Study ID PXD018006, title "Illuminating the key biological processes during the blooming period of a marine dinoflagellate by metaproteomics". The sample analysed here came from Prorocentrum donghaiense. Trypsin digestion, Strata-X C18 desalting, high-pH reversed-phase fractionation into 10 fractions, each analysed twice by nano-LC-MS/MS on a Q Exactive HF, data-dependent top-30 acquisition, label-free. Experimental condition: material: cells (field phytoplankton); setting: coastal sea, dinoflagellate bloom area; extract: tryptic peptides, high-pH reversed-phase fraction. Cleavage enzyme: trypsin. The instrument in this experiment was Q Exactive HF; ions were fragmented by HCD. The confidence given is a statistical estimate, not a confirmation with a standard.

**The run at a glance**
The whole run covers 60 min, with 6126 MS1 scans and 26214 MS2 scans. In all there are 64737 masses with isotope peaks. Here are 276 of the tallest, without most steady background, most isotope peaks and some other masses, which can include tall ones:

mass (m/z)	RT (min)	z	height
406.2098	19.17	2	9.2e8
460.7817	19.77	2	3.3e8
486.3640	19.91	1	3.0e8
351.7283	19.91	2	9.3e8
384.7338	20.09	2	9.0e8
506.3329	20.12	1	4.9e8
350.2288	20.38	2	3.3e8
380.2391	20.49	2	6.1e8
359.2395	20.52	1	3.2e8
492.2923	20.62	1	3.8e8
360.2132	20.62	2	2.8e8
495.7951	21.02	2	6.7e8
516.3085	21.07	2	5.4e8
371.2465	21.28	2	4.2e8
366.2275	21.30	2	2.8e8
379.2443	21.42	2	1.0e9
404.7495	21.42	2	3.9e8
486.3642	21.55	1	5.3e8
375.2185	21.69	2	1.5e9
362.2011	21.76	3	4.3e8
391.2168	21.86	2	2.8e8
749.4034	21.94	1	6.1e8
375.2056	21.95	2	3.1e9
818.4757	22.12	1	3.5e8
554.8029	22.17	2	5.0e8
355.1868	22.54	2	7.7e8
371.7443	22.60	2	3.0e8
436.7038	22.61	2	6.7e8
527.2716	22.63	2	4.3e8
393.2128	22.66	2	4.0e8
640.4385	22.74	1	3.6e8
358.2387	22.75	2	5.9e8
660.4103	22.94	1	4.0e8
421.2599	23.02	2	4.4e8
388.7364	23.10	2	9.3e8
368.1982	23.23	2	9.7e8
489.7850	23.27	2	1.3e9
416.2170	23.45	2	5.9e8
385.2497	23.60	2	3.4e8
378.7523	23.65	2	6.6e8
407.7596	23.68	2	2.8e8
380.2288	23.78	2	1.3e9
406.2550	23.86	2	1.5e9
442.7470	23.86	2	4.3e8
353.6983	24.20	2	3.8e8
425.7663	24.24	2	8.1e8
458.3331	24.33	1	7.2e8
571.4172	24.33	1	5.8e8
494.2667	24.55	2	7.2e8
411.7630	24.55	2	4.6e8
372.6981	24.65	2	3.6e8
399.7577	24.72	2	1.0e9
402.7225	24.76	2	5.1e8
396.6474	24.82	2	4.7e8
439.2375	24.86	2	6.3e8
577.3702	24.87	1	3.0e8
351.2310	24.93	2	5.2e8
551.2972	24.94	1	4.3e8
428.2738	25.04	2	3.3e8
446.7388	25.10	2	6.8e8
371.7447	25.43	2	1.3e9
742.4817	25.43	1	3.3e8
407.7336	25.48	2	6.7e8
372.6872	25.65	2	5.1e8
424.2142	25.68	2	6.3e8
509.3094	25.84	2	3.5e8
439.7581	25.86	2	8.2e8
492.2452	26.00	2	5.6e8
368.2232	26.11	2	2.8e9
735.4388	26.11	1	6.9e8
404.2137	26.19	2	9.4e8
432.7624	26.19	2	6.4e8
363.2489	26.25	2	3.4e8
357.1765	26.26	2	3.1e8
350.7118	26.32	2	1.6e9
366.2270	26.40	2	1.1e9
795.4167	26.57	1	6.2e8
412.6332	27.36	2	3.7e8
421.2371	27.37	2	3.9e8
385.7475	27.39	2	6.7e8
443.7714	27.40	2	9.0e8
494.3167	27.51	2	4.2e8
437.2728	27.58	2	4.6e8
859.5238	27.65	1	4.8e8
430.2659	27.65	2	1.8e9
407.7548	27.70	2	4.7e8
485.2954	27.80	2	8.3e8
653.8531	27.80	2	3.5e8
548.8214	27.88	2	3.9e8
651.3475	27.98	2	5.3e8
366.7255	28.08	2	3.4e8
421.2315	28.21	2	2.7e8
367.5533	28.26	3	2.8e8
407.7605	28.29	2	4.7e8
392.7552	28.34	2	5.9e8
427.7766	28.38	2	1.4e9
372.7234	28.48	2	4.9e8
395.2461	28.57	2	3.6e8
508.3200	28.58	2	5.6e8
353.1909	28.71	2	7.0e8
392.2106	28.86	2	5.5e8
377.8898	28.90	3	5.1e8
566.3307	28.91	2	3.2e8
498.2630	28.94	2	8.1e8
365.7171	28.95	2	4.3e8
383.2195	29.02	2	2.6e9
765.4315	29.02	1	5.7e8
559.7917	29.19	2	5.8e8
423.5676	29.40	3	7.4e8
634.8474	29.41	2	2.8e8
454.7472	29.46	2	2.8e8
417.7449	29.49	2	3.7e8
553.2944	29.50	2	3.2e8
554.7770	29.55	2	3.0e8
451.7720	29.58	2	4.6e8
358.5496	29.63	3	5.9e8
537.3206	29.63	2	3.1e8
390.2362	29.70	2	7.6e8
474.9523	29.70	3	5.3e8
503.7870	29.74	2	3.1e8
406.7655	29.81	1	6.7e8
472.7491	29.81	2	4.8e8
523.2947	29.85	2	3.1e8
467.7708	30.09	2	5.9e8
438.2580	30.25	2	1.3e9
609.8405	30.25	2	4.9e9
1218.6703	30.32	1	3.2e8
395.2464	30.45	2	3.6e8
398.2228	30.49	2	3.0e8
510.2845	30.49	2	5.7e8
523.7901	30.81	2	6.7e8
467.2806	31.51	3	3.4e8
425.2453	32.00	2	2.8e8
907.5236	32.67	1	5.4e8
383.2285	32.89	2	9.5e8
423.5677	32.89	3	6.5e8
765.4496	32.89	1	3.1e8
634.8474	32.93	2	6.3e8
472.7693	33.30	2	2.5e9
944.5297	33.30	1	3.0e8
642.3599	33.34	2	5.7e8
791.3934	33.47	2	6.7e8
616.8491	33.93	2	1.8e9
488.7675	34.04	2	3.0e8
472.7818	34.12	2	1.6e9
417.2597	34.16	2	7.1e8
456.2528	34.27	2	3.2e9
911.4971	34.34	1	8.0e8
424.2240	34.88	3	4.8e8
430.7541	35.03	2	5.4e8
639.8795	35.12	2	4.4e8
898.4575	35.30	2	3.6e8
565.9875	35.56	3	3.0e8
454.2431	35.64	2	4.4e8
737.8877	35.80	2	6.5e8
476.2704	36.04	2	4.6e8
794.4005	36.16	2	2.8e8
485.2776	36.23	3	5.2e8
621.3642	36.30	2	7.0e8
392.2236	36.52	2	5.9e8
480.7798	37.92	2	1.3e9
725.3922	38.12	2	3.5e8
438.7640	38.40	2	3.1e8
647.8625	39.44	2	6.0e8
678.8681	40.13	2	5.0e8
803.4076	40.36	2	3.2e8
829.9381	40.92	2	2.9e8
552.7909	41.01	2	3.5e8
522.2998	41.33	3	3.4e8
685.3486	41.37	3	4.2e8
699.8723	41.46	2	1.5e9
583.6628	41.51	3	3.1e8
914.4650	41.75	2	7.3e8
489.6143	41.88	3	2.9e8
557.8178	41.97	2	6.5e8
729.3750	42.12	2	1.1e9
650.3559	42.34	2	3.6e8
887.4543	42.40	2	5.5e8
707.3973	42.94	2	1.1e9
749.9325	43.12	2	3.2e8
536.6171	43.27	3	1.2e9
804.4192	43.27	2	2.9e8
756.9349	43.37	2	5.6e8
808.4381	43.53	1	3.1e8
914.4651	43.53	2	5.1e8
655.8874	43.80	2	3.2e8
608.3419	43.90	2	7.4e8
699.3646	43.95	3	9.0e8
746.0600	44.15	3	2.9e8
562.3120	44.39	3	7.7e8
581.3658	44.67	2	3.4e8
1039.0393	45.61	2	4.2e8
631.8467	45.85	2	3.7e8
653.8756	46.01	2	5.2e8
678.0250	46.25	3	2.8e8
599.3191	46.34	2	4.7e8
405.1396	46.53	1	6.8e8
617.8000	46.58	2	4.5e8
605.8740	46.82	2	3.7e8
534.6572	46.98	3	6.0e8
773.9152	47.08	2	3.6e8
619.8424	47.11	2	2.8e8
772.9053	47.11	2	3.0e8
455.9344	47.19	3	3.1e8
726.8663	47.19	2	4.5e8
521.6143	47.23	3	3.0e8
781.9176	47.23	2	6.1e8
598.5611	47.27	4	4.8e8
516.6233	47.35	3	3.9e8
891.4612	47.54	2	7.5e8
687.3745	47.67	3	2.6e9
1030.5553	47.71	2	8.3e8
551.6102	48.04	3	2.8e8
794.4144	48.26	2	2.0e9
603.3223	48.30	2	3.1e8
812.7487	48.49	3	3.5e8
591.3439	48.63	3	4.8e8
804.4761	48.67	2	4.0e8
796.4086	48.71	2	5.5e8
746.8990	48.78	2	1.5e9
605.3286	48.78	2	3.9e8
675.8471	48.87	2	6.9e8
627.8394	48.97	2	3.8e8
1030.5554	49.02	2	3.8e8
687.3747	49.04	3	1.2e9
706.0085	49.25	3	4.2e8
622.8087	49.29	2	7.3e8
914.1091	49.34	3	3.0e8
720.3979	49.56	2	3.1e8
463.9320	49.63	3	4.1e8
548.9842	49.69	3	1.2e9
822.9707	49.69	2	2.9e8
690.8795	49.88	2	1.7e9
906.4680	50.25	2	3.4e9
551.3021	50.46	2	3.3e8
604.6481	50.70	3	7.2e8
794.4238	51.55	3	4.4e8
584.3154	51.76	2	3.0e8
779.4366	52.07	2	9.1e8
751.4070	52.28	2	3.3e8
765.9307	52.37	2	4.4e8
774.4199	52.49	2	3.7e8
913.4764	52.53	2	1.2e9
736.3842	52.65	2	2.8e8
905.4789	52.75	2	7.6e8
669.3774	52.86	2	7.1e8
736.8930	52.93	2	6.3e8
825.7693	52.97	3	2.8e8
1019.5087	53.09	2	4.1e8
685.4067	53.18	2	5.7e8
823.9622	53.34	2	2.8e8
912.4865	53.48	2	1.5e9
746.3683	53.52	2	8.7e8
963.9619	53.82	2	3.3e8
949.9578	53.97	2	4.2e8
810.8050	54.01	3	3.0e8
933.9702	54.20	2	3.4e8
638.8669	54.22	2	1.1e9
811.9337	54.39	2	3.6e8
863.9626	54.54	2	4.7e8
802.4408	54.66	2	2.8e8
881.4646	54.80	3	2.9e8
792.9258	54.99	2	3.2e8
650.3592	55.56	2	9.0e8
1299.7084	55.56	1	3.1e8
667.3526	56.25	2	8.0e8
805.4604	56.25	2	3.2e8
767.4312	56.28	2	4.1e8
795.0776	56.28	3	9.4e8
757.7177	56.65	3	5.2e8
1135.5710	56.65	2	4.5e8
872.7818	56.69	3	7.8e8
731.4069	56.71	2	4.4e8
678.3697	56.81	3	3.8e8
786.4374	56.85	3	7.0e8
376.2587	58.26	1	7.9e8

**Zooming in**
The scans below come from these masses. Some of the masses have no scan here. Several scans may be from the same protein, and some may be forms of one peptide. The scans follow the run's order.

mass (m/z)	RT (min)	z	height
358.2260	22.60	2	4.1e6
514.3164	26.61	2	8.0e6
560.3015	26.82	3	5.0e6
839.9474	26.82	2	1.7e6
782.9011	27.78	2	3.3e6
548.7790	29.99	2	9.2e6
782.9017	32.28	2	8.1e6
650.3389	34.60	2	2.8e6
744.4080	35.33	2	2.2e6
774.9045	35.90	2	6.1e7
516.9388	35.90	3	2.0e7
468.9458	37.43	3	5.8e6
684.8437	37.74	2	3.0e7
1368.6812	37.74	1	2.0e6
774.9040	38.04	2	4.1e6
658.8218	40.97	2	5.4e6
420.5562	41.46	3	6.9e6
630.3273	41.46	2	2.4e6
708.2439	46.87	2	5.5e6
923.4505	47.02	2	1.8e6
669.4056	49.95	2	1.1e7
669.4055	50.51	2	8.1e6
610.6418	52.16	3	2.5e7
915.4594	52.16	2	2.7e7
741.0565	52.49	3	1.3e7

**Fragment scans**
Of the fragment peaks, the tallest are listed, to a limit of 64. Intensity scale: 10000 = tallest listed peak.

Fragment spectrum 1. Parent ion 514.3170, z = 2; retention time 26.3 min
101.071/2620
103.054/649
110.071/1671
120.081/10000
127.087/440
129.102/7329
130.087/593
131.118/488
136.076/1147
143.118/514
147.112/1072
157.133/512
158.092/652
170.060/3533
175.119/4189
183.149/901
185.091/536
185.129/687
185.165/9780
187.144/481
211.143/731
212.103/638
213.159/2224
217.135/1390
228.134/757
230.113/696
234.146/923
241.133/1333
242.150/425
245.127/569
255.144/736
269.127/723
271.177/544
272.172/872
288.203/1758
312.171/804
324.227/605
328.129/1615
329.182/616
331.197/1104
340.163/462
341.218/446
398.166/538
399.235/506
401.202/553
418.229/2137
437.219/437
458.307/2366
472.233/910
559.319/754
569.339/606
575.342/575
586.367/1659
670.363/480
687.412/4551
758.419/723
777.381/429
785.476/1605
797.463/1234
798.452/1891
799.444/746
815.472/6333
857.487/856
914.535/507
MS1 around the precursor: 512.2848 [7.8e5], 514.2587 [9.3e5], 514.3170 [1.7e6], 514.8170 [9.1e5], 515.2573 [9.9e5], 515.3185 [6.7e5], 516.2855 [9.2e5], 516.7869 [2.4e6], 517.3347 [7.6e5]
Explained peaks: 101.071 imm. Q, 158.092 y1-NH3, 175.119 y1, 185.165 a2, 213.159 b2, 271.177 y2-NH3, 288.203 y2, 329.182 internal VQT, 341.218 b3, 399.235 y7-H2O²⁺, 458.307 y4, 569.339 y5-NH3, 586.367 y5, 687.412 y6, 797.463 y7-H2O, 798.452 y7-NH3, 815.472 y7, 914.535 y8
Interpretation: LVQTQGLLR
Assignment confidence: 0.99
Protein: Amine oxidase (PCOR1329_LOCUS83365, A0ABN9Y827, Prorocentrum cordatum)

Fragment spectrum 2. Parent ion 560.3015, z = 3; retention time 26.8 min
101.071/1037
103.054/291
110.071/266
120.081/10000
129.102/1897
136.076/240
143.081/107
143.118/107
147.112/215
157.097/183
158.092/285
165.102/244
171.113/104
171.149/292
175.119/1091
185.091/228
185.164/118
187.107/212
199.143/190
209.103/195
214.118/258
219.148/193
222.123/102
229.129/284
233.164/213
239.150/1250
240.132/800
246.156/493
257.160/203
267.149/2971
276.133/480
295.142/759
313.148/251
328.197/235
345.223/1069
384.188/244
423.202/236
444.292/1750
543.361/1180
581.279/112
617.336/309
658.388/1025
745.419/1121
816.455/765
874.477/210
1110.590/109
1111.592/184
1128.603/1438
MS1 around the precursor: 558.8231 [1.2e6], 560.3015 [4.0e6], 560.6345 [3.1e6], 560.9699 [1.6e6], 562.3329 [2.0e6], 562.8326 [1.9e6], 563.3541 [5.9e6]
Explained peaks: 101.071 imm. Q, 120.081 imm. F, 143.118 internal VA-CO, 157.097 internal PS-CO, 158.092 y1-NH3, 171.113 internal VA, 171.149 internal VV-CO, 175.119 y1, 185.091 internal PS, 199.143 internal VV, 229.129 y2-NH3, 246.156 y2, 257.160 internal QK, 267.149 a2, 276.133 internal FQ, 295.142 b2, 313.148 internal PSQ, 328.197 y3-NH3, 345.223 y3, 384.188 internal PSQA, 423.202 b3, 444.292 y4, 543.361 y5, 658.388 y6, 745.419 y7, 816.455 y8, 1110.590 y11-H2O, 1128.603 y11
Interpretation: FFQKPSQASDVVVAR
Assignment confidence: 0.99
Protein: WGR domain-containing protein (PCOR1329_LOCUS7921, A0ABN9Q1G7, Prorocentrum cordatum)

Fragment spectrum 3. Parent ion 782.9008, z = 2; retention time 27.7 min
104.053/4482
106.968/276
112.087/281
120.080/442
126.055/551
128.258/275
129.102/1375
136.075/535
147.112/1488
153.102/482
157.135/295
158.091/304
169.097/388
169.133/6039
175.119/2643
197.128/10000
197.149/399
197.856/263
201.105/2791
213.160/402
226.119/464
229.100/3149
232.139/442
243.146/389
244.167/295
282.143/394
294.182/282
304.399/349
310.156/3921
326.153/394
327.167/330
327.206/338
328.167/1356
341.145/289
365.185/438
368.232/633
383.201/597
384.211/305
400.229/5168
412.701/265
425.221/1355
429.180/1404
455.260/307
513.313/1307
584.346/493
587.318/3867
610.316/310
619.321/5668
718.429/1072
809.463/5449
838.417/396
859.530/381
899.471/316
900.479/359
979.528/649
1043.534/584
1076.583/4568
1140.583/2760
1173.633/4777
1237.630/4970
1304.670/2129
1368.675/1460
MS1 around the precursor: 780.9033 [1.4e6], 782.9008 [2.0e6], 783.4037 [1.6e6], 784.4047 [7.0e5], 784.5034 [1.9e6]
Explained peaks: 104.053 imm. M, 112.087 imm. R-NH3, 158.091 y1-NH3, 169.097 internal PA, 169.133 a2, 175.119 y1, 197.128 b2, 201.105 internal PM-CO, 226.119 internal PQ, 229.100 internal PM, 232.139 y2, 310.156 b3-H2O, 326.153 internal PMP, 328.167 b3, 383.201 y4-NH3, 400.229 y4, 425.221 b4, 429.180 internal PPAM[+31.9898], 513.313 y5, 584.346 y6, 619.321 y12²⁺, 809.463 y8, 1043.534 y10, 1140.583 y11, 1237.630 y12, 1368.675 y13
Interpretation: VPMPPAM[+31.9898]PQALPAGR
Assignment confidence: 0.90
Protein: CSD domain-containing protein (PCOR1329_LOCUS25688, A0ABN9S1I9, Prorocentrum cordatum)

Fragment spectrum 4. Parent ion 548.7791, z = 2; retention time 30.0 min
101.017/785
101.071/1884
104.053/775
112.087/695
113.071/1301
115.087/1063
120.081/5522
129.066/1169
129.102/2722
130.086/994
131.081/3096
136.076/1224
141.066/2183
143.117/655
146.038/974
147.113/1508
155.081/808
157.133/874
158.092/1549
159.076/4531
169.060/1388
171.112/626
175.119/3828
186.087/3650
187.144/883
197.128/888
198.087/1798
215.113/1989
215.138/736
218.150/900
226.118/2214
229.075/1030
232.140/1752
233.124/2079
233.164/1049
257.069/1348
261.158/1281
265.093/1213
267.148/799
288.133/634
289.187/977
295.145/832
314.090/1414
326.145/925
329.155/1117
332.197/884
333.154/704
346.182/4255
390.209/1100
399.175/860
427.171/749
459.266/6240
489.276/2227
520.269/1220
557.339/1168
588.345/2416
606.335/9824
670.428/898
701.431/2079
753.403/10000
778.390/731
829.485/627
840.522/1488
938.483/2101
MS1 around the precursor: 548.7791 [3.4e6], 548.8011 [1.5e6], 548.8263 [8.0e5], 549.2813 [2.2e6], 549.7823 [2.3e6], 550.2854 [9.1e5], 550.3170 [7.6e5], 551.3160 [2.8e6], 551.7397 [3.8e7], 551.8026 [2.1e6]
Explained peaks: 101.071 imm. Q, 112.087 imm. R-NH3, 120.081 imm. F, 131.081 a2, 141.066 b2-H2O, 158.092 y1-NH3, 159.076 b2, 175.119 y1, 186.087 internal GQ, 198.087 b3-H2O, 215.113 y2-NH3, 232.140 y2, 233.164 internal FI-CO, 261.158 internal FI, 267.148 internal FF-CO, 295.145 internal FF, 326.145 b4-H2O, 329.155 y3-NH3, 333.154 internal GQF, 346.182 y3, 459.266 y4, 520.269 y9²⁺, 606.335 y5, 753.403 y6, 938.483 y8
Interpretation: GTGQFFINGR
Assignment confidence: 0.99
Protein: 30S ribosomal protein S9, chloroplastic (PCOR1329_LOCUS64979, A0ABN9WBQ3, Prorocentrum cordatum)

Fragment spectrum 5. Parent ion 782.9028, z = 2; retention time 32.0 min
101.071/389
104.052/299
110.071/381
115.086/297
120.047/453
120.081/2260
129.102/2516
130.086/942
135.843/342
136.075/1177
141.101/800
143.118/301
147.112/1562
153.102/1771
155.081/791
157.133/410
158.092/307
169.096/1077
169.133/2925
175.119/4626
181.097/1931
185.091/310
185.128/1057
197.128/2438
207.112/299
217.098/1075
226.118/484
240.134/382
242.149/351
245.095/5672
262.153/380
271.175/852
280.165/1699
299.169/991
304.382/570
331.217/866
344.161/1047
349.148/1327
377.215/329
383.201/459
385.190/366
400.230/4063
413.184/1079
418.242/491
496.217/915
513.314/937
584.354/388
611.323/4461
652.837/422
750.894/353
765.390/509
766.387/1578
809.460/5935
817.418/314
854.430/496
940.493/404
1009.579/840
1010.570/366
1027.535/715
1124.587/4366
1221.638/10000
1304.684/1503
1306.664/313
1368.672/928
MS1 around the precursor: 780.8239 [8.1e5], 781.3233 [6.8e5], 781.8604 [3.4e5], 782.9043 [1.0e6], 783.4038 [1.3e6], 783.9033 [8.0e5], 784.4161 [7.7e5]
The same precursor as scan 3, but 4 min later. A modification may sit on another residue here, which would move the fragments between the two sites. Shared peaks include that scan's b2, y1, y4, y5, y6, y8 and y13.
Explained peaks: 101.071 imm. Q, 104.052 imm. M, 141.101 internal PA-CO, 157.133 internal AL-CO, 158.092 y1-NH3, 169.096 internal PA, 169.133 a2, 175.119 y1, 185.128 internal AL, 197.128 b2, 217.098 internal PM[+15.9949]-CO, 226.118 internal PQ, 245.095 internal PM[+15.9949], 280.165 b3-CH4SO, 344.161 b3, 377.215 b4-CH4SO, 383.201 y4-NH3, 400.230 y4, 413.184 internal M[+15.9949]PPA, 513.314 y5, 584.354 y6, 611.323 y12²⁺, 809.460 y8, 1027.535 y10, 1124.587 y11, 1221.638 y12, 1304.684 y13-CH4SO, 1368.672 y13
Interpretation: VPM[+15.9949]PPAM[+15.9949]PQALPAGR
Assignment confidence: 0.99
Protein: CSD domain-containing protein (PCOR1329_LOCUS25688, A0ABN9S1I9, Prorocentrum cordatum)

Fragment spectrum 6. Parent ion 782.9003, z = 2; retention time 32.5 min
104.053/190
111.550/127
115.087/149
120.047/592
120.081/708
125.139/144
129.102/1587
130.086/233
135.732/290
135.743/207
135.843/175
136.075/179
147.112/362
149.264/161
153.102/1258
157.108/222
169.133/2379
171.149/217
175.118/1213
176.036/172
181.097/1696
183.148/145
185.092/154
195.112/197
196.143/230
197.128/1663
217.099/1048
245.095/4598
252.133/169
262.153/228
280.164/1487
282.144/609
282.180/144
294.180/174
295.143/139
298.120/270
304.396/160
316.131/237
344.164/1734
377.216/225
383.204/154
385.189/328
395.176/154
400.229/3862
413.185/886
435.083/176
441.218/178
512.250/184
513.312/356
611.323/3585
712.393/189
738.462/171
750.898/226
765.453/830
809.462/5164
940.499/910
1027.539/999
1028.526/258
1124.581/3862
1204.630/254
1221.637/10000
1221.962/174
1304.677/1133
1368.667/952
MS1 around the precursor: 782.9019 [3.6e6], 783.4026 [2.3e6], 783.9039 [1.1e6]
Same precursor as scan 5. The peaks in common include that scan's y4, y5, y8, y10, y11, y12, y12²⁺ and y13.
Explained peaks: 104.053 imm. M, 157.108 y1-H2O, 169.133 a2, 175.118 y1, 195.112 internal PP, 197.128 b2, 217.099 internal PM[+15.9949]-CO, 245.095 internal PM[+15.9949], 280.164 b3-CH4SO, 282.180 internal ALP, 316.131 internal PAM[+15.9949], 344.164 b3, 377.216 b4-CH4SO, 383.204 y4-NH3, 400.229 y4, 413.185 internal M[+15.9949]PPA, 441.218 b4, 513.312 y5, 611.323 y12²⁺, 750.898 p-CH4SO²⁺, 809.462 y8, 1027.539 y10, 1124.581 y11, 1221.637 y12, 1304.677 y13-CH4SO, 1368.667 y13
Interpretation: VPM[+15.9949]PPAM[+15.9949]PQALPAGR
Assignment confidence: 0.99
Protein: CSD domain-containing protein (PCOR1329_LOCUS25688, A0ABN9S1I9, Prorocentrum cordatum)

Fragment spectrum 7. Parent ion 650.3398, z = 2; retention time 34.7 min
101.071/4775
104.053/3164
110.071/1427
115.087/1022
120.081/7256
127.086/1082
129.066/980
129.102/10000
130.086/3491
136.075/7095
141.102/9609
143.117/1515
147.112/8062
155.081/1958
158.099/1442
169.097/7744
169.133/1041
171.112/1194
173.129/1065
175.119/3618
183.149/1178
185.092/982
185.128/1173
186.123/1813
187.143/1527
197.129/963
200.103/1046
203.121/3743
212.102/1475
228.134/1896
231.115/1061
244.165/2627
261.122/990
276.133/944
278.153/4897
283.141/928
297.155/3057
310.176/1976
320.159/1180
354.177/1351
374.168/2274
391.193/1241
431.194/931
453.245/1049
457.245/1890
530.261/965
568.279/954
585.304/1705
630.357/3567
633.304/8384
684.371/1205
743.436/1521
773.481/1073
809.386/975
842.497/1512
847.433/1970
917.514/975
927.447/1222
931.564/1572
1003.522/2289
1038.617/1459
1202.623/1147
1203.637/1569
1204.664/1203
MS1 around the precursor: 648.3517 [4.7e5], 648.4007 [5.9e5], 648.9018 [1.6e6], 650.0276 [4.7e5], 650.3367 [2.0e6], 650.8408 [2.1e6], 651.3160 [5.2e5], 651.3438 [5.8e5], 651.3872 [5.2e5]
Explained peaks: 101.071 imm. Q, 120.081 imm. F, 129.102 y1-H2O, 130.086 y1-NH3, 136.075 imm. Y, 141.102 a2, 147.112 y1, 169.097 b2, 297.155 b3, 310.176 y2, 320.159 internal GVY, 354.177 b4, 453.245 b5, 457.245 y3, 568.279 y4-NH3, 585.304 y4, 684.371 y5, 847.433 y6, 1003.522 y8, 1202.623 y10, 1203.637 y10 13C
Interpretation: PAQGVYVQFYK
Assignment confidence: 0.99
Protein: glutamate decarboxylase (PCOR1329_LOCUS75445, A0ABN9XC93, Prorocentrum cordatum)

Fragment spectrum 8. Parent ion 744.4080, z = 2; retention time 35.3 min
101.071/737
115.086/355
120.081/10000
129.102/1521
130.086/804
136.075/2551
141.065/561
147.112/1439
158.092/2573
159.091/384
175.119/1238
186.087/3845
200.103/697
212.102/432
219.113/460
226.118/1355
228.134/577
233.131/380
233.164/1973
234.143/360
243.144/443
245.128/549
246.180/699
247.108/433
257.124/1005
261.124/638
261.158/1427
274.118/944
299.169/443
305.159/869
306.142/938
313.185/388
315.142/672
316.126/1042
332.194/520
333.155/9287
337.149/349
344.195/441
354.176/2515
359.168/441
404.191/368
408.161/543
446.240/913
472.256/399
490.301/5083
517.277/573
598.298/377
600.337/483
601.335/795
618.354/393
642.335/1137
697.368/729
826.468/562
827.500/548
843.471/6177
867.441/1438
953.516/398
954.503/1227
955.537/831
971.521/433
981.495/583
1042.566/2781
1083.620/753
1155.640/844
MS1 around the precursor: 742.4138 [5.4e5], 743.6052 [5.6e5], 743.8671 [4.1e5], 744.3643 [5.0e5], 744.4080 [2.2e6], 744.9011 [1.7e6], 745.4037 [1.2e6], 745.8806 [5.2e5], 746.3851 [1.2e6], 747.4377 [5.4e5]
Explained peaks: 101.071 imm. Q, 120.081 imm. F, 129.102 y1-H2O, 130.086 y1-NH3, 147.112 y1, 158.092 a2, 186.087 b2, 200.103 internal AQ, 219.113 internal AF, 226.118 internal QP, 233.164 internal FI-CO, 245.128 internal PF, 246.180 y2, 257.124 internal QQ, 261.158 internal FI, 305.159 a3, 313.185 internal IAQ, 315.142 b3-H2O, 316.126 b3-NH3, 332.194 internal AFI, 333.155 b3, 344.195 internal PFV, 354.176 internal QPQ, 446.240 b4, 472.256 internal QPFV, 490.301 y4, 517.277 b5, 598.298 internal PQQPF, 601.335 y5-NH3, 618.354 y5, 697.368 internal PQQPFV, 843.471 y7, 954.503 y8-NH3, 971.521 y8, 1042.566 y9, 1155.640 y10
Interpretation: NAFIAQPQQPFVK
Assignment confidence: 0.90
Protein: Uncharacterized protein (PCOR1329_LOCUS51288, A0ABN9UUJ8, Prorocentrum cordatum)

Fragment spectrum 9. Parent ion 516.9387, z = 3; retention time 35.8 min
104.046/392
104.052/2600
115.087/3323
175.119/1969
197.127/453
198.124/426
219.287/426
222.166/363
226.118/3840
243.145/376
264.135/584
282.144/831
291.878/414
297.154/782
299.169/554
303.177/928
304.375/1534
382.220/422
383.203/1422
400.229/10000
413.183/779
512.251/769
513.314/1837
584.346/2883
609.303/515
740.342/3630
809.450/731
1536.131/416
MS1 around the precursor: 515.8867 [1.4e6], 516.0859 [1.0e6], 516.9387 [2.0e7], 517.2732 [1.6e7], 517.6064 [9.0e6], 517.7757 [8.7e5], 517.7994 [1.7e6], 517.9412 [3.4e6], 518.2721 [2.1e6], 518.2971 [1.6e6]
Relative to scan 6, the neutral mass is about 15.99 Da lighter. The peaks in common include that scan's b2, y1, y4, y5 and y8.
Explained peaks: 104.052 imm. M, 175.119 y1, 197.127 b2, 198.124 internal PQ-CO, 226.118 internal PQ, 297.154 internal PQA, 303.177 y3, 382.220 y4-H2O, 383.203 y4-NH3, 400.229 y4, 413.183 internal M[+15.9949]PPA, 513.314 y5, 584.346 y6, 609.303 b6, 740.342 b7, 809.450 y8
Interpretation: VPM[+15.9949]PPAMPQALPAGR
Assignment confidence: 0.85
Alternatives: VPMPPAM[+15.9949]PQALPAGR [0.10]
These differ only in where the modification sits.
Protein: CSD domain-containing protein (PCOR1329_LOCUS25688, A0ABN9S1I9, Prorocentrum cordatum)

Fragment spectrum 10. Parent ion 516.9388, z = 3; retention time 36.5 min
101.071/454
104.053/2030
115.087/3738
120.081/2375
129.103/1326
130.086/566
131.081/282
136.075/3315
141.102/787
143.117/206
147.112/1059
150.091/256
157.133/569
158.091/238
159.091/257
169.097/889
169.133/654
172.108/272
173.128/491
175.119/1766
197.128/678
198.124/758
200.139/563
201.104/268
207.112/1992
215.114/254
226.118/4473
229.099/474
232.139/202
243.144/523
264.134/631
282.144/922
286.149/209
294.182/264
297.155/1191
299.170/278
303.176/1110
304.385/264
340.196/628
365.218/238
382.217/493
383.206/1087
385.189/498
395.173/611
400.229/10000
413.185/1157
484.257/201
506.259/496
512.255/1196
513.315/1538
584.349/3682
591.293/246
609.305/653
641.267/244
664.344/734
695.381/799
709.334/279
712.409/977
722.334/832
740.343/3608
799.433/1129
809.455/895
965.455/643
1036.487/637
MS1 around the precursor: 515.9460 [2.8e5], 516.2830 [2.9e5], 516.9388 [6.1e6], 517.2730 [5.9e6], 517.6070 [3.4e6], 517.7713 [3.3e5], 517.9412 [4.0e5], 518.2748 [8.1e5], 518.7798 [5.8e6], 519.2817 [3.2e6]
The same precursor as scan 9. The peaks in common include scan 9's b6, b7, y1, y3, y4, y5, y6 and y8.
Explained peaks: 101.071 imm. Q, 104.053 imm. M, 141.102 internal PA-CO, 158.091 y1-NH3, 169.097 internal PA, 169.133 a2, 175.119 y1, 197.128 b2, 198.124 internal PQ-CO, 201.104 internal MP-CO, 215.114 y2-NH3, 226.118 internal PQ, 229.099 internal MP, 232.139 y2, 286.149 y3-NH3, 297.155 internal PQA, 303.176 y3, 382.217 y4-H2O, 383.206 y4-NH3, 400.229 y4, 413.185 internal M[+15.9949]PPA, 513.315 y5, 584.349 y6, 591.293 b6-H2O, 609.305 b6, 695.381 y7-NH3, 712.409 y7, 722.334 b7-H2O, 740.343 b7, 809.455 y8, 965.455 b9, 1036.487 b10
Interpretation: VPM[+15.9949]PPAMPQALPAGR
Assignment confidence: 0.95
Protein: CSD domain-containing protein (PCOR1329_LOCUS25688, A0ABN9S1I9, Prorocentrum cordatum)

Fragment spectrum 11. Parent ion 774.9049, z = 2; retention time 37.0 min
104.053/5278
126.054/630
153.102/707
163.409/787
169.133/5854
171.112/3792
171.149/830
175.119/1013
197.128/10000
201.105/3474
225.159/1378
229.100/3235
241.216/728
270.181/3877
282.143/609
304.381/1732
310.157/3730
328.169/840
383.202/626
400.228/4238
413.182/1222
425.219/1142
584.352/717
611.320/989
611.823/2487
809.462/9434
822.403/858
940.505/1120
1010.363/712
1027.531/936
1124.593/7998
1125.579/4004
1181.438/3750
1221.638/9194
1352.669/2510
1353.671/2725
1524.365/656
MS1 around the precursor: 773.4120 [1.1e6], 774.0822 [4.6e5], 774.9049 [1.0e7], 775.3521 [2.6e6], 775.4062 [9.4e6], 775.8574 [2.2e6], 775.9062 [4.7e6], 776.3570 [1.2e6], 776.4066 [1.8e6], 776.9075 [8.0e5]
The same neutral mass as scan 10, in a different charge state. A modification may sit on another residue here, which would move the fragments between the two sites. Recurring here: that scan's b2, y1, y4, y6 and y8.
Explained peaks: 104.053 imm. M, 169.133 a2, 175.119 y1, 197.128 b2, 201.105 internal PM-CO, 229.100 internal PM, 310.157 b3-H2O, 328.169 b3, 383.202 y4-NH3, 400.228 y4, 413.182 internal PPAM[+15.9949], 425.219 b4, 584.352 y6, 611.320 y12²⁺, 809.462 y8, 1027.531 y10, 1124.593 y11, 1221.638 y12, 1352.669 y13, 1353.671 y13 13C
Interpretation: VPMPPAM[+15.9949]PQALPAGR
Assignment confidence: 0.99
Protein: CSD domain-containing protein (PCOR1329_LOCUS25688, A0ABN9S1I9, Prorocentrum cordatum)

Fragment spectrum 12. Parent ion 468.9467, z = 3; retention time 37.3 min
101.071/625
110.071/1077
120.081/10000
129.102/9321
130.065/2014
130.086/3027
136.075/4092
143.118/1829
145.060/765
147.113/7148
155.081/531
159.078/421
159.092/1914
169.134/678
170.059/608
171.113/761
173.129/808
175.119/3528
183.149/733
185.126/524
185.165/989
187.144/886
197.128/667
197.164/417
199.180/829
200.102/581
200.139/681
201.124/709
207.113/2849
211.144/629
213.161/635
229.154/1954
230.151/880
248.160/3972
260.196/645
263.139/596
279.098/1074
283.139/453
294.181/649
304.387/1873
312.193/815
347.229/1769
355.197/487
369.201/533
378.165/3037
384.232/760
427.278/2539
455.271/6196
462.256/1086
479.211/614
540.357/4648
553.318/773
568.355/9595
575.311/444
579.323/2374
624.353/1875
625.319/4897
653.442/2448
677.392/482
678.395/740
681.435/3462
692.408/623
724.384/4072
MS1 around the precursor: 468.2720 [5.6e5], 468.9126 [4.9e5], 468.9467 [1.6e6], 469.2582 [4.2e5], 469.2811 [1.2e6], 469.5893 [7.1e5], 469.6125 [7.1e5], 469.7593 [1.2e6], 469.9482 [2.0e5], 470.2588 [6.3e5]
Explained peaks: 129.102 y1-H2O, 130.086 y1-NH3, 136.075 imm. Y, 143.118 internal AV-CO, 147.113 y1, 171.113 internal AV, 173.129 internal VT-CO, 185.126 internal AL, 185.165 internal LV-CO, 201.124 internal VT, 213.161 internal LV, 230.151 y2-H2O, 248.160 y2, 263.139 internal VY, 279.098 internal YD, 347.229 y3, 378.165 internal VYD, 384.232 b4, 427.278 a5, 455.271 b5, 462.256 y4, 479.211 internal YDVT, 540.357 a6, 568.355 b6, 625.319 y5, 653.442 a7, 681.435 b7, 724.384 y6
Interpretation: RAVGALLVYDVTK
Assignment confidence: 0.99
Protein: Uncharacterized protein (PCOR1329_LOCUS70202, A0ABN9WSI0, Prorocentrum cordatum)

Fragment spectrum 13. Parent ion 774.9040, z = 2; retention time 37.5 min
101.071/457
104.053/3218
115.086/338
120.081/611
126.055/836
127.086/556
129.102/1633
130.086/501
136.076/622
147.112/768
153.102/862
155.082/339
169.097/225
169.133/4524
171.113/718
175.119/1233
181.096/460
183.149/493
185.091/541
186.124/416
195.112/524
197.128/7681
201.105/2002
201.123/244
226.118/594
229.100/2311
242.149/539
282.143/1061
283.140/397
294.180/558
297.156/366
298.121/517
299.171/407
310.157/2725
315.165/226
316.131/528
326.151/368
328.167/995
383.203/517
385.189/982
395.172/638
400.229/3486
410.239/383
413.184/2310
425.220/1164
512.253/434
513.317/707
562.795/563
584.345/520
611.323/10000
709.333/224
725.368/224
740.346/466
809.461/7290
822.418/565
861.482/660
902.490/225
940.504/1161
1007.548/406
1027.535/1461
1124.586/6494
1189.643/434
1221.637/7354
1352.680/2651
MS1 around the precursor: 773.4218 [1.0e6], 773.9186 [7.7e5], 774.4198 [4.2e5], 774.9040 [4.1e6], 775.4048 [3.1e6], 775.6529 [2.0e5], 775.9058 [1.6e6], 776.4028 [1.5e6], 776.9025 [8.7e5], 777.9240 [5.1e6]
The same neutral mass as scan 9, in a different charge state, but 2 min later. A modification may sit on another residue here, which would move the fragments between the two sites. Shared peaks include scan 9's b2, b7, y1, y4, y5, y6 and y8.
Explained peaks: 101.071 imm. Q, 104.053 imm. M, 169.097 internal PA, 169.133 a2, 175.119 y1, 195.112 internal PP, 197.128 b2, 201.105 internal PM-CO, 226.118 internal PQ, 229.100 internal PM, 297.156 internal PQA, 310.157 b3-H2O, 316.131 internal PAM[+15.9949], 326.151 internal PMP, 328.167 b3, 383.203 y4-NH3, 400.229 y4, 410.239 internal PQAL, 413.184 internal PPAM[+15.9949], 425.220 b4, 513.317 y5, 562.795 y11²⁺, 584.345 y6, 611.323 y12²⁺, 725.368 y14²⁺, 740.346 b7, 809.461 y8, 1027.535 y10, 1124.586 y11, 1221.637 y12, 1352.680 y13
Interpretation: VPMPPAM[+15.9949]PQALPAGR
Assignment confidence: 0.99
Protein: CSD domain-containing protein (PCOR1329_LOCUS25688, A0ABN9S1I9, Prorocentrum cordatum)

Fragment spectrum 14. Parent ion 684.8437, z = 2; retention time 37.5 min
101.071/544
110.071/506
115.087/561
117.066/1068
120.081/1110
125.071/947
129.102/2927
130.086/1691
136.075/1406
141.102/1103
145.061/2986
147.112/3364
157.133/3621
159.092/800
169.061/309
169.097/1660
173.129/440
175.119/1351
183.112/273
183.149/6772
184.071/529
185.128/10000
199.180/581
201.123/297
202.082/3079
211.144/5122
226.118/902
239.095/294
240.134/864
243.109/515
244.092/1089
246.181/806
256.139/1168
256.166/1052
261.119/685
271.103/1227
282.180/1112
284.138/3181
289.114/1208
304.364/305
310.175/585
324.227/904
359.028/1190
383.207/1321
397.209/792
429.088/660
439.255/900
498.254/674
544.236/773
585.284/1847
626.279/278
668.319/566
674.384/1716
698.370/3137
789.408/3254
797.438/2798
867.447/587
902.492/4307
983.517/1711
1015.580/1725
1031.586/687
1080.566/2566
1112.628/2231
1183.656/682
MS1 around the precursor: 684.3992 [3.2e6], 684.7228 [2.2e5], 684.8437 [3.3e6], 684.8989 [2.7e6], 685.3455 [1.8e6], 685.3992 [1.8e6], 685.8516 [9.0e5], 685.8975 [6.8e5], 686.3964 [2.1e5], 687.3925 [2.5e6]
Explained peaks: 117.066 a2, 129.102 y1-H2O, 130.086 y1-NH3, 136.075 imm. Y, 145.061 b2, 147.112 y1, 159.092 imm. W, 184.071 b3-H2O, 202.082 b3, 261.119 a4, 271.103 b4-H2O, 289.114 b4, 310.175 y2, 383.207 internal PWV, 397.209 y3, 498.254 y4, 585.284 y5, 698.370 y6, 797.438 y7, 983.517 y8, 1080.566 y9
Interpretation: SGGSPWVLSTSYK
Assignment confidence: 0.99
Protein: Uncharacterized protein (PCOR1329_LOCUS8010, A0ABN9Q5J7, Prorocentrum cordatum)

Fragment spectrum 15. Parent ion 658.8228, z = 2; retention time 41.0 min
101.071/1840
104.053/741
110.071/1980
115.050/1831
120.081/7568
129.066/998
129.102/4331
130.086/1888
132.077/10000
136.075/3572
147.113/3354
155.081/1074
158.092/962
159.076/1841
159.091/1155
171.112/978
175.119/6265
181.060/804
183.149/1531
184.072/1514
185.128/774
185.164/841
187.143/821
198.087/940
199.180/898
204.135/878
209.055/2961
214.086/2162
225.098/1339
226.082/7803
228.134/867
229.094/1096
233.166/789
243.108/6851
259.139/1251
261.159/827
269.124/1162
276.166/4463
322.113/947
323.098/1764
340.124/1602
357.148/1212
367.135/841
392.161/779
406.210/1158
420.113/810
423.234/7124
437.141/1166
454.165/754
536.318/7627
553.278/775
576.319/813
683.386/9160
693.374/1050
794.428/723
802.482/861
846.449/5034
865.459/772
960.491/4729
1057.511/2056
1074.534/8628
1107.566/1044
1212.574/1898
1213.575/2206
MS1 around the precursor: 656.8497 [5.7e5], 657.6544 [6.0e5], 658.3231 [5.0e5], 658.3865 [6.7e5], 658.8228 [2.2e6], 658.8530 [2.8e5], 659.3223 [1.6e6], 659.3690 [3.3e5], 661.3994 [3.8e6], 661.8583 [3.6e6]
Explained peaks: 101.071 imm. Q, 120.081 imm. F, 136.075 imm. Y, 158.092 y1-NH3, 175.119 y1, 225.098 b2-H2O, 226.082 b2-NH3, 229.094 internal NN, 233.166 internal FL-CO, 243.108 b2, 259.139 y2-NH3, 261.159 internal FL, 276.166 y2, 340.124 b3-NH3, 357.148 b3, 406.210 y3-NH3, 423.234 y3, 454.165 b4-NH3, 536.318 y4, 683.386 y5, 846.449 y6, 960.491 y7, 1057.511 y8-NH3, 1074.534 y8
Interpretation: NQNNYFLFTR
Assignment confidence: 0.99
Protein: WGR domain-containing protein (PCOR1329_LOCUS7921, A0ABN9Q1G7, Prorocentrum cordatum)

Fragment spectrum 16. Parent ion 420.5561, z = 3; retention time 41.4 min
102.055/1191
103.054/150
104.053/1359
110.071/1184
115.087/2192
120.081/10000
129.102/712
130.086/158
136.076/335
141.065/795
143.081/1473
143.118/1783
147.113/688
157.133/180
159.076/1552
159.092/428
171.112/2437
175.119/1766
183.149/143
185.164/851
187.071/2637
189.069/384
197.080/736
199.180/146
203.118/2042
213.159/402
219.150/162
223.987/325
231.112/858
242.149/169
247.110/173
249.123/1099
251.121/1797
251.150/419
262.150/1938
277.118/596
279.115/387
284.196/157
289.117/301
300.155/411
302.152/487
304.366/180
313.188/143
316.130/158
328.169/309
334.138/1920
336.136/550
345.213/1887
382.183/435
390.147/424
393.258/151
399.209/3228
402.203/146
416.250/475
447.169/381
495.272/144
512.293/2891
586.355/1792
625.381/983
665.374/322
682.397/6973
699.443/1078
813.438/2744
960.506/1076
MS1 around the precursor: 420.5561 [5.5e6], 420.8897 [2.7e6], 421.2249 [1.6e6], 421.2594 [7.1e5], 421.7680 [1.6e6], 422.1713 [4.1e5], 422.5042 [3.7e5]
Explained peaks: 102.055 imm. E, 104.053 imm. M, 110.071 imm. H, 120.081 imm. F, 143.118 a2, 159.076 internal GE-CO, 171.112 b2, 175.119 y1, 187.071 internal GE, 189.069 internal MG, 249.123 internal EF-CO, 251.121 internal FM-CO, 251.150 internal LH, 262.150 y2, 277.118 internal EF, 279.115 internal FM, 284.196 internal GLL, 300.155 b3, 302.152 internal MGL, 313.188 y5²⁺, 316.130 internal GEF-H2O, 334.138 internal GEF, 336.136 internal FMG, 382.183 y3-NH3, 399.209 y3, 495.272 y4-NH3, 512.293 y4, 625.381 y5, 665.374 y6-NH3, 682.397 y6, 813.438 y7, 960.506 y8
Interpretation: LGEFMGLLHSR
Assignment confidence: 0.99
Protein: Aminoglycoside phosphotransferase domain-containing protein (PCOR1329_LOCUS39595, A0ABN9TJ54, Prorocentrum cordatum)

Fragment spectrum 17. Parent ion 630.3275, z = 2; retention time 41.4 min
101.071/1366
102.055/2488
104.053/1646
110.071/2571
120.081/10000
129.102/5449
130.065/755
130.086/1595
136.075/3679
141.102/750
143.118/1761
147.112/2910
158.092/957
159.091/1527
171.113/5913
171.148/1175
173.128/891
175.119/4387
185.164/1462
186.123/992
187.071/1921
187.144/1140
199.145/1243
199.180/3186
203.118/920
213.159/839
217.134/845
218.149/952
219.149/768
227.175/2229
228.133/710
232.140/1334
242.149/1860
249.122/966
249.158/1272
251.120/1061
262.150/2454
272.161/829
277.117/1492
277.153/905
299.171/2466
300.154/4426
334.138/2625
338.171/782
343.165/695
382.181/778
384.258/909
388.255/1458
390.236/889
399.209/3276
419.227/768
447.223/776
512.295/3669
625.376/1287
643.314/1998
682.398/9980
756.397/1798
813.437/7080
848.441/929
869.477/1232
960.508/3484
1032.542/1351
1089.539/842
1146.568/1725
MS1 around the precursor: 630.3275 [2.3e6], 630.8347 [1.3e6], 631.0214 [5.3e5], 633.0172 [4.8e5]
Same neutral mass as scan 16, at another charge and at about the same time. Shared peaks include scan 16's y1, y2, y3, y4, y5, y6, y7 and y8.
Explained peaks: 102.055 imm. E, 104.053 imm. M, 110.071 imm. H, 120.081 imm. F, 143.118 a2, 158.092 y1-NH3, 171.113 b2, 175.119 y1, 187.071 internal GE, 199.180 internal LL-CO, 227.175 internal LL, 249.122 internal EF-CO, 262.150 y2, 272.161 a3, 277.117 internal EF, 300.154 b3, 334.138 internal GEF, 382.181 y3-NH3, 399.209 y3, 419.227 a4, 447.223 b4, 512.295 y4, 625.376 y5, 682.398 y6, 813.437 y7, 960.508 y8, 1089.539 y9, 1146.568 y10
Interpretation: LGEFMGLLHSR
Assignment confidence: 0.90
Protein: Aminoglycoside phosphotransferase domain-containing protein (PCOR1329_LOCUS39595, A0ABN9TJ54, Prorocentrum cordatum)

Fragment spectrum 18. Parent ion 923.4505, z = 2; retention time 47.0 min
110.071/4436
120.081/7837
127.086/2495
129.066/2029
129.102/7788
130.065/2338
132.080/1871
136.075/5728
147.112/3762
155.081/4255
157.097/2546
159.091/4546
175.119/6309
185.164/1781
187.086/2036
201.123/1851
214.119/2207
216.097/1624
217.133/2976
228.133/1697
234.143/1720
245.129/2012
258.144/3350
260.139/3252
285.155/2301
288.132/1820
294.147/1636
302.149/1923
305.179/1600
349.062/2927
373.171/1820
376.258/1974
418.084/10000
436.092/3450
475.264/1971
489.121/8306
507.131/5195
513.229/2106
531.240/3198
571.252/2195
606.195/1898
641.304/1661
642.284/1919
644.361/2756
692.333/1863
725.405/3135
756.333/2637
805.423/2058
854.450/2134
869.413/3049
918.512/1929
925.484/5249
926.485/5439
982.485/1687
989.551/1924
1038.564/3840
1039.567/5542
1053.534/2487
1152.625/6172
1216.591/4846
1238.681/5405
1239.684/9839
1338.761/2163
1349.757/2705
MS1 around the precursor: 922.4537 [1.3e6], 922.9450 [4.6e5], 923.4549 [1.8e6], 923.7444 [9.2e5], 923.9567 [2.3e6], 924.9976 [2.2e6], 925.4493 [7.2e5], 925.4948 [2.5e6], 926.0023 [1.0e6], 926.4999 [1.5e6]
Explained peaks: 129.102 a2, 136.075 imm. Y, 147.112 y1, 157.097 b2, 258.144 b3, 294.147 y2, 373.171 b4, 513.229 b6-H2O, 531.240 b6, 571.252 y4, 642.284 y5, 692.333 y6-CH4SO, 756.333 y6, 869.413 y7, 982.485 y8, 1053.534 y9, 1216.591 y10
Interpretation: GVTDSAVYAILNANYM[+15.9949]K
Assignment confidence: 0.90
Protein: Glycine cleavage system P protein (PCOR1329_LOCUS24874, A0ABN9S0G3, Prorocentrum cordatum)

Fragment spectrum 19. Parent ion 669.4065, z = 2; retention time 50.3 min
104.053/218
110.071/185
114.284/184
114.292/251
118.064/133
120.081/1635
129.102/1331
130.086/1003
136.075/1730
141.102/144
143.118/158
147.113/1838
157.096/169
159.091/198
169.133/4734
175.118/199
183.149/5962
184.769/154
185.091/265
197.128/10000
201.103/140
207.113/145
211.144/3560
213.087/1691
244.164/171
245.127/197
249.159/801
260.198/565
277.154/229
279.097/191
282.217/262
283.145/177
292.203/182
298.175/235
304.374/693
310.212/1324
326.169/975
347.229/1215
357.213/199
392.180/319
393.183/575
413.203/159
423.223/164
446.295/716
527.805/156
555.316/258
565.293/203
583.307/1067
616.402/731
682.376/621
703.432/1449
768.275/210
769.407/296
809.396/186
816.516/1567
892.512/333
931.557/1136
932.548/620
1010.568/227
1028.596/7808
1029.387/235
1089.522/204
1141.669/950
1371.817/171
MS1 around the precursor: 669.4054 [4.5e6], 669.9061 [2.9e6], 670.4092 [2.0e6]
Explained peaks: 129.102 y1-H2O, 130.086 y1-NH3, 147.113 y1, 169.133 a2, 183.149 internal PL-CO, 185.091 internal PD-CO, 197.128 b2, 211.144 internal PL, 213.087 internal PD, 260.198 y2, 282.217 a3, 292.203 b3-H2O, 310.212 b3, 326.169 internal LPD, 347.229 y3, 357.213 internal SGLV, 413.203 internal PDIS, 423.223 internal PLPD, 446.295 y4, 583.307 internal PDISGL, 616.402 y6, 703.432 y7, 816.516 y8, 892.512 b9, 1028.596 y10, 1141.669 y11
Interpretation: VPLPDISGLVSLK
Assignment confidence: 0.99
Protein: RRM domain-containing protein (PCOR1329_LOCUS28750, A0ABN9SGZ7, Prorocentrum cordatum)

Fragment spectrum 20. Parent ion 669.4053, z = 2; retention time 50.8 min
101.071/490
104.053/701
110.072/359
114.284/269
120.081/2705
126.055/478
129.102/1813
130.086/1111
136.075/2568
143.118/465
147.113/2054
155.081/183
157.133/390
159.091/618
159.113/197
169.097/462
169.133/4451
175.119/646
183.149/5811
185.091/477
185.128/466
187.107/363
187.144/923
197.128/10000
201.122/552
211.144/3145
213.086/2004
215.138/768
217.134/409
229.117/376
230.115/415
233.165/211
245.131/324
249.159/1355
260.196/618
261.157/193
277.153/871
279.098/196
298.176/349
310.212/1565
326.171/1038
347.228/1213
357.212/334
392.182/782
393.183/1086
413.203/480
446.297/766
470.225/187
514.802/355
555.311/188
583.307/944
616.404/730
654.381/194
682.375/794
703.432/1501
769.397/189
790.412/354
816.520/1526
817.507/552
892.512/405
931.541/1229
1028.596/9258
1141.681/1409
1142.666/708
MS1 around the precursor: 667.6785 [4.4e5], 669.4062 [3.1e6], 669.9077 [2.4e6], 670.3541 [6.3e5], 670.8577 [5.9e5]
The same precursor as scan 19. The peaks in common include scan 19's y2, y3, y4, y6, y7, y8, y10 and y11.
Explained peaks: 129.102 y1-H2O, 130.086 y1-NH3, 147.113 y1, 159.113 internal VS-CO, 169.097 internal VS-H2O, 169.133 a2, 183.149 internal PL-CO, 185.091 internal PD-CO, 187.107 internal VS, 197.128 b2, 201.122 internal IS, 211.144 internal PL, 213.086 internal PD, 229.117 internal DI, 260.196 y2, 310.212 b3, 326.171 internal LPD, 347.228 y3, 357.212 internal SGLV, 413.203 internal PDIS, 446.297 y4, 470.225 internal PDISG, 514.802 y10²⁺, 583.307 internal PDISGL, 616.404 y6, 703.432 y7, 816.520 y8, 892.512 b9, 931.541 y9, 1028.596 y10, 1141.681 y11
Interpretation: VPLPDISGLVSLK
Assignment confidence: 0.99
Protein: RRM domain-containing protein (PCOR1329_LOCUS28750, A0ABN9SGZ7, Prorocentrum cordatum)

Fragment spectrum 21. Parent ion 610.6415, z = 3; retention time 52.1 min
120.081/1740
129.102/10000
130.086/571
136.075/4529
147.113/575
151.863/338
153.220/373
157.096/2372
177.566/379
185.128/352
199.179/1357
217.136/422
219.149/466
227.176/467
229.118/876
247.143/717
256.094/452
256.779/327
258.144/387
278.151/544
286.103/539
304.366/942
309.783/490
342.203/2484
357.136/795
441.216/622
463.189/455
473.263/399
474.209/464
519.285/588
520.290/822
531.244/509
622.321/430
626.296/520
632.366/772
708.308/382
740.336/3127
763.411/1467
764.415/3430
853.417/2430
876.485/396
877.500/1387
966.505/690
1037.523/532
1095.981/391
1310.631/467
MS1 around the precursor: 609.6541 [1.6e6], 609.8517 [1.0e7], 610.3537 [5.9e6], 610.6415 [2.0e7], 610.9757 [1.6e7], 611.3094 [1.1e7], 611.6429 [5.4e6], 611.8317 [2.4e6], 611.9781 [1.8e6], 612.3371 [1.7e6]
Against scan 18, this peptide measures about 15.98 Da lighter. The peaks in common include that scan's b2, b3, b6 and y1. Moved by the same mass: that scan's y5 to 626.296, y6 to 740.336, y7 to 853.417, y8 to 966.505.
Explained peaks: 129.102 a2, 130.086 y1-NH3, 136.075 imm. Y, 147.113 y1, 157.096 b2, 185.128 internal AI, 199.179 internal IL-CO, 227.176 internal IL, 258.144 b3, 278.151 y2, 441.216 y3, 531.244 b6, 626.296 y5, 740.336 y6, 853.417 y7, 966.505 y8
Interpretation: GVTDSAVYAILNANYMK
Assignment confidence: 0.99
Protein: Glycine cleavage system P protein (PCOR1329_LOCUS24874, A0ABN9S0G3, Prorocentrum cordatum)

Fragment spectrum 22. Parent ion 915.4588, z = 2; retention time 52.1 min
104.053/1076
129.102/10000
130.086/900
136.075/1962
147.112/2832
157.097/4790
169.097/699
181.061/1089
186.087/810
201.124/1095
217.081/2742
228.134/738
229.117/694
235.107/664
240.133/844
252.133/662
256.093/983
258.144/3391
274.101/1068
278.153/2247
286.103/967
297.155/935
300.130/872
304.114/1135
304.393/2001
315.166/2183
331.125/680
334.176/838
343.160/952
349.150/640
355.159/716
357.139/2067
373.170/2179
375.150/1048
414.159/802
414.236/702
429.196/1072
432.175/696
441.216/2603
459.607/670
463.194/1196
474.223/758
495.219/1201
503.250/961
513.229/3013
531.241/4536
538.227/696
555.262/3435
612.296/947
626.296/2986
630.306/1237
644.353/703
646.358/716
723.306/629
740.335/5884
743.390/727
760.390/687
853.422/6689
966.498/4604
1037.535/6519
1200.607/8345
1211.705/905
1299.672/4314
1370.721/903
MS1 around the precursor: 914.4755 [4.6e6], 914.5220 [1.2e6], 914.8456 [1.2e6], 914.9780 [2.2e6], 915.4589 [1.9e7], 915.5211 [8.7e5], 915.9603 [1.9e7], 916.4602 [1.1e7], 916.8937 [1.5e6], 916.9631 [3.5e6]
The same neutral mass as scan 21, at another charge and at about the same time. The peaks in common include scan 21's b6, y1, y2, y3, y5, y6, y7 and y8.
Explained peaks: 104.053 imm. M, 129.102 a2, 130.086 y1-NH3, 136.075 imm. Y, 147.112 y1, 157.097 b2, 186.087 internal NA, 201.124 internal VT, 217.081 internal TD, 228.134 internal LN, 235.107 internal YA, 240.133 b3-H2O, 256.093 internal DSA-H2O, 258.144 b3, 274.101 internal DSA, 278.153 y2, 286.103 internal TDS-H2O, 300.130 internal NAN, 304.114 internal TDS, 334.176 internal AVY, 349.150 internal ANY, 355.159 b4-H2O, 373.170 b4, 375.150 internal TDSA, 441.216 y3, 463.194 internal NANY, 513.229 b6-H2O, 531.241 b6, 538.227 y4-NH3, 555.262 y4, 612.296 b7-H2O, 626.296 y5, 630.306 b7, 723.306 y6-NH3, 740.335 y6, 853.422 y7, 966.498 y8, 1037.535 y9, 1200.607 y10, 1299.672 y11, 1370.721 y12
Interpretation: GVTDSAVYAILNANYMK
Assignment confidence: 0.99
Protein: Glycine cleavage system P protein (PCOR1329_LOCUS24874, A0ABN9S0G3, Prorocentrum cordatum)

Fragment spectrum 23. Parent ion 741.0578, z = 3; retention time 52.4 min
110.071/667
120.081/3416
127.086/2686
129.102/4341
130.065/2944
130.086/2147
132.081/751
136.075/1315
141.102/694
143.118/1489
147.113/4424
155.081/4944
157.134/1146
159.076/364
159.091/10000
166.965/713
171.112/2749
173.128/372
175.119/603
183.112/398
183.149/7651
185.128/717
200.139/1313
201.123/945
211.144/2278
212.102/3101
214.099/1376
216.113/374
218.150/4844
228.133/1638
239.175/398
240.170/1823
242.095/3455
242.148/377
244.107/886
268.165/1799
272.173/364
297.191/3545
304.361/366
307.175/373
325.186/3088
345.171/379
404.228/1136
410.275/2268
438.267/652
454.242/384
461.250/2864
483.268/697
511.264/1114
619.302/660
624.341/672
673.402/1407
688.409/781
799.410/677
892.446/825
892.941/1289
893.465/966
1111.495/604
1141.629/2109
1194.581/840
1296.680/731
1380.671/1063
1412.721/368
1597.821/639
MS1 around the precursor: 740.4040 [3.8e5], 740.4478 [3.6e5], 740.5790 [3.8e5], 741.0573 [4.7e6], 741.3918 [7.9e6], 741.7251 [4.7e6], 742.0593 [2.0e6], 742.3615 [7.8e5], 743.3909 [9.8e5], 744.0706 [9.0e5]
Explained peaks: 129.102 y1-H2O, 130.086 y1-NH3, 143.118 a2, 147.113 y1, 159.091 imm. W, 171.112 b2, 200.139 a3, 201.123 y2-NH3, 212.102 internal GGP, 218.150 y2, 228.133 b3, 268.165 internal GPI, 297.191 a4, 307.175 b4-H2O, 325.186 b4, 404.228 y3, 410.275 a5, 438.267 b5, 454.242 internal GPIW, 461.250 y4, 673.402 y6, 799.410 y14²⁺, 892.446 y15²⁺, 892.941 y15²⁺ 13C, 1597.821 y14
Interpretation: LGGPIWWDSPRPADLVGWAK
Assignment confidence: 0.99
Protein: Uncharacterized protein (PCOR1329_LOCUS84150, A0ABN9YEC2, Prorocentrum cordatum)

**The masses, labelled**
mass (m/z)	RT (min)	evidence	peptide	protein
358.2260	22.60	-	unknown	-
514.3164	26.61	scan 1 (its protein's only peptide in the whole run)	LVQTQGLLR	Amine oxidase (A0ABN9Y827) (rests on one peptide)
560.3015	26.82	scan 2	FFQKPSQASDVVVAR	WGR domain-containing protein (A0ABN9Q1G7)
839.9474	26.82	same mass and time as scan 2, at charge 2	FFQKPSQASDVVVAR	WGR domain-containing protein (A0ABN9Q1G7)
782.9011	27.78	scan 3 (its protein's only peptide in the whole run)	VPMPPAM[+31.9898]PQALPAGR	CSD domain-containing protein (A0ABN9S1I9) (rests on one peptide)
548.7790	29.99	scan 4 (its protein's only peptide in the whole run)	GTGQFFINGR	30S ribosomal protein S9, chloroplastic (A0ABN9WBQ3) (rests on one peptide)
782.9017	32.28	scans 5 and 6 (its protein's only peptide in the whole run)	VPM[+15.9949]PPAM[+15.9949]PQALPAGR	CSD domain-containing protein (A0ABN9S1I9) (rests on one peptide)
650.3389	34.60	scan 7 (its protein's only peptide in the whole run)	PAQGVYVQFYK	glutamate decarboxylase (A0ABN9XC93) (rests on one peptide)
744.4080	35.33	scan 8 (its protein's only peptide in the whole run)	NAFIAQPQQPFVK	Uncharacterized protein (A0ABN9UUJ8) (rests on one peptide)
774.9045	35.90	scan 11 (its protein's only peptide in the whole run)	VPMPPAM[+15.9949]PQALPAGR	CSD domain-containing protein (A0ABN9S1I9) (rests on one peptide)
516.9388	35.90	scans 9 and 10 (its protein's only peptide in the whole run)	VPM[+15.9949]PPAMPQALPAGR	CSD domain-containing protein (A0ABN9S1I9) (rests on one peptide)
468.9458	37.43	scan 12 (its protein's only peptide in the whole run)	RAVGALLVYDVTK	Uncharacterized protein (A0ABN9WSI0) (rests on one peptide)
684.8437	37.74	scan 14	SGGSPWVLSTSYK	Uncharacterized protein (A0ABN9Q5J7)
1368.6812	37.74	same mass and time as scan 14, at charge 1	SGGSPWVLSTSYK	Uncharacterized protein (A0ABN9Q5J7)
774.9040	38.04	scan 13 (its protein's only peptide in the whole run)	VPMPPAM[+15.9949]PQALPAGR	CSD domain-containing protein (A0ABN9S1I9) (rests on one peptide)
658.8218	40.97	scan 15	NQNNYFLFTR	WGR domain-containing protein (A0ABN9Q1G7)
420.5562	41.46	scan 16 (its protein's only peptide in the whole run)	LGEFMGLLHSR	Aminoglycoside phosphotransferase domain-containing protein (A0ABN9TJ54) (rests on one peptide)
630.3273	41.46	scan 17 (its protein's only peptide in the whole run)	LGEFMGLLHSR	Aminoglycoside phosphotransferase domain-containing protein (A0ABN9TJ54) (rests on one peptide)
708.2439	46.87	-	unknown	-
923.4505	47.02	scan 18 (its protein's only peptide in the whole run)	GVTDSAVYAILNANYM[+15.9949]K	Glycine cleavage system P protein (A0ABN9S0G3) (rests on one peptide)
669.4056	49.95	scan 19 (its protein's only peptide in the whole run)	VPLPDISGLVSLK	RRM domain-containing protein (A0ABN9SGZ7) (rests on one peptide)
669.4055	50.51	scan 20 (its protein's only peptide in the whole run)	VPLPDISGLVSLK	RRM domain-containing protein (A0ABN9SGZ7) (rests on one peptide)
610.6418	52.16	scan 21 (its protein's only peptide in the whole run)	GVTDSAVYAILNANYMK	Glycine cleavage system P protein (A0ABN9S0G3) (rests on one peptide)
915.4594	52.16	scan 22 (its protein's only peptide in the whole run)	GVTDSAVYAILNANYMK	Glycine cleavage system P protein (A0ABN9S0G3) (rests on one peptide)
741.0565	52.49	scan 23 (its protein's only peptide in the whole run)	LGGPIWWDSPRPADLVGWAK	Uncharacterized protein (A0ABN9YEC2) (rests on one peptide)

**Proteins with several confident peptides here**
- Scans 2 and 15: 2 peptides of WGR domain-containing protein (PCOR1329_LOCUS7921, A0ABN9Q1G7, Prorocentrum cordatum). These scans cover residues 763-777 and 813-822 of its 888 residues.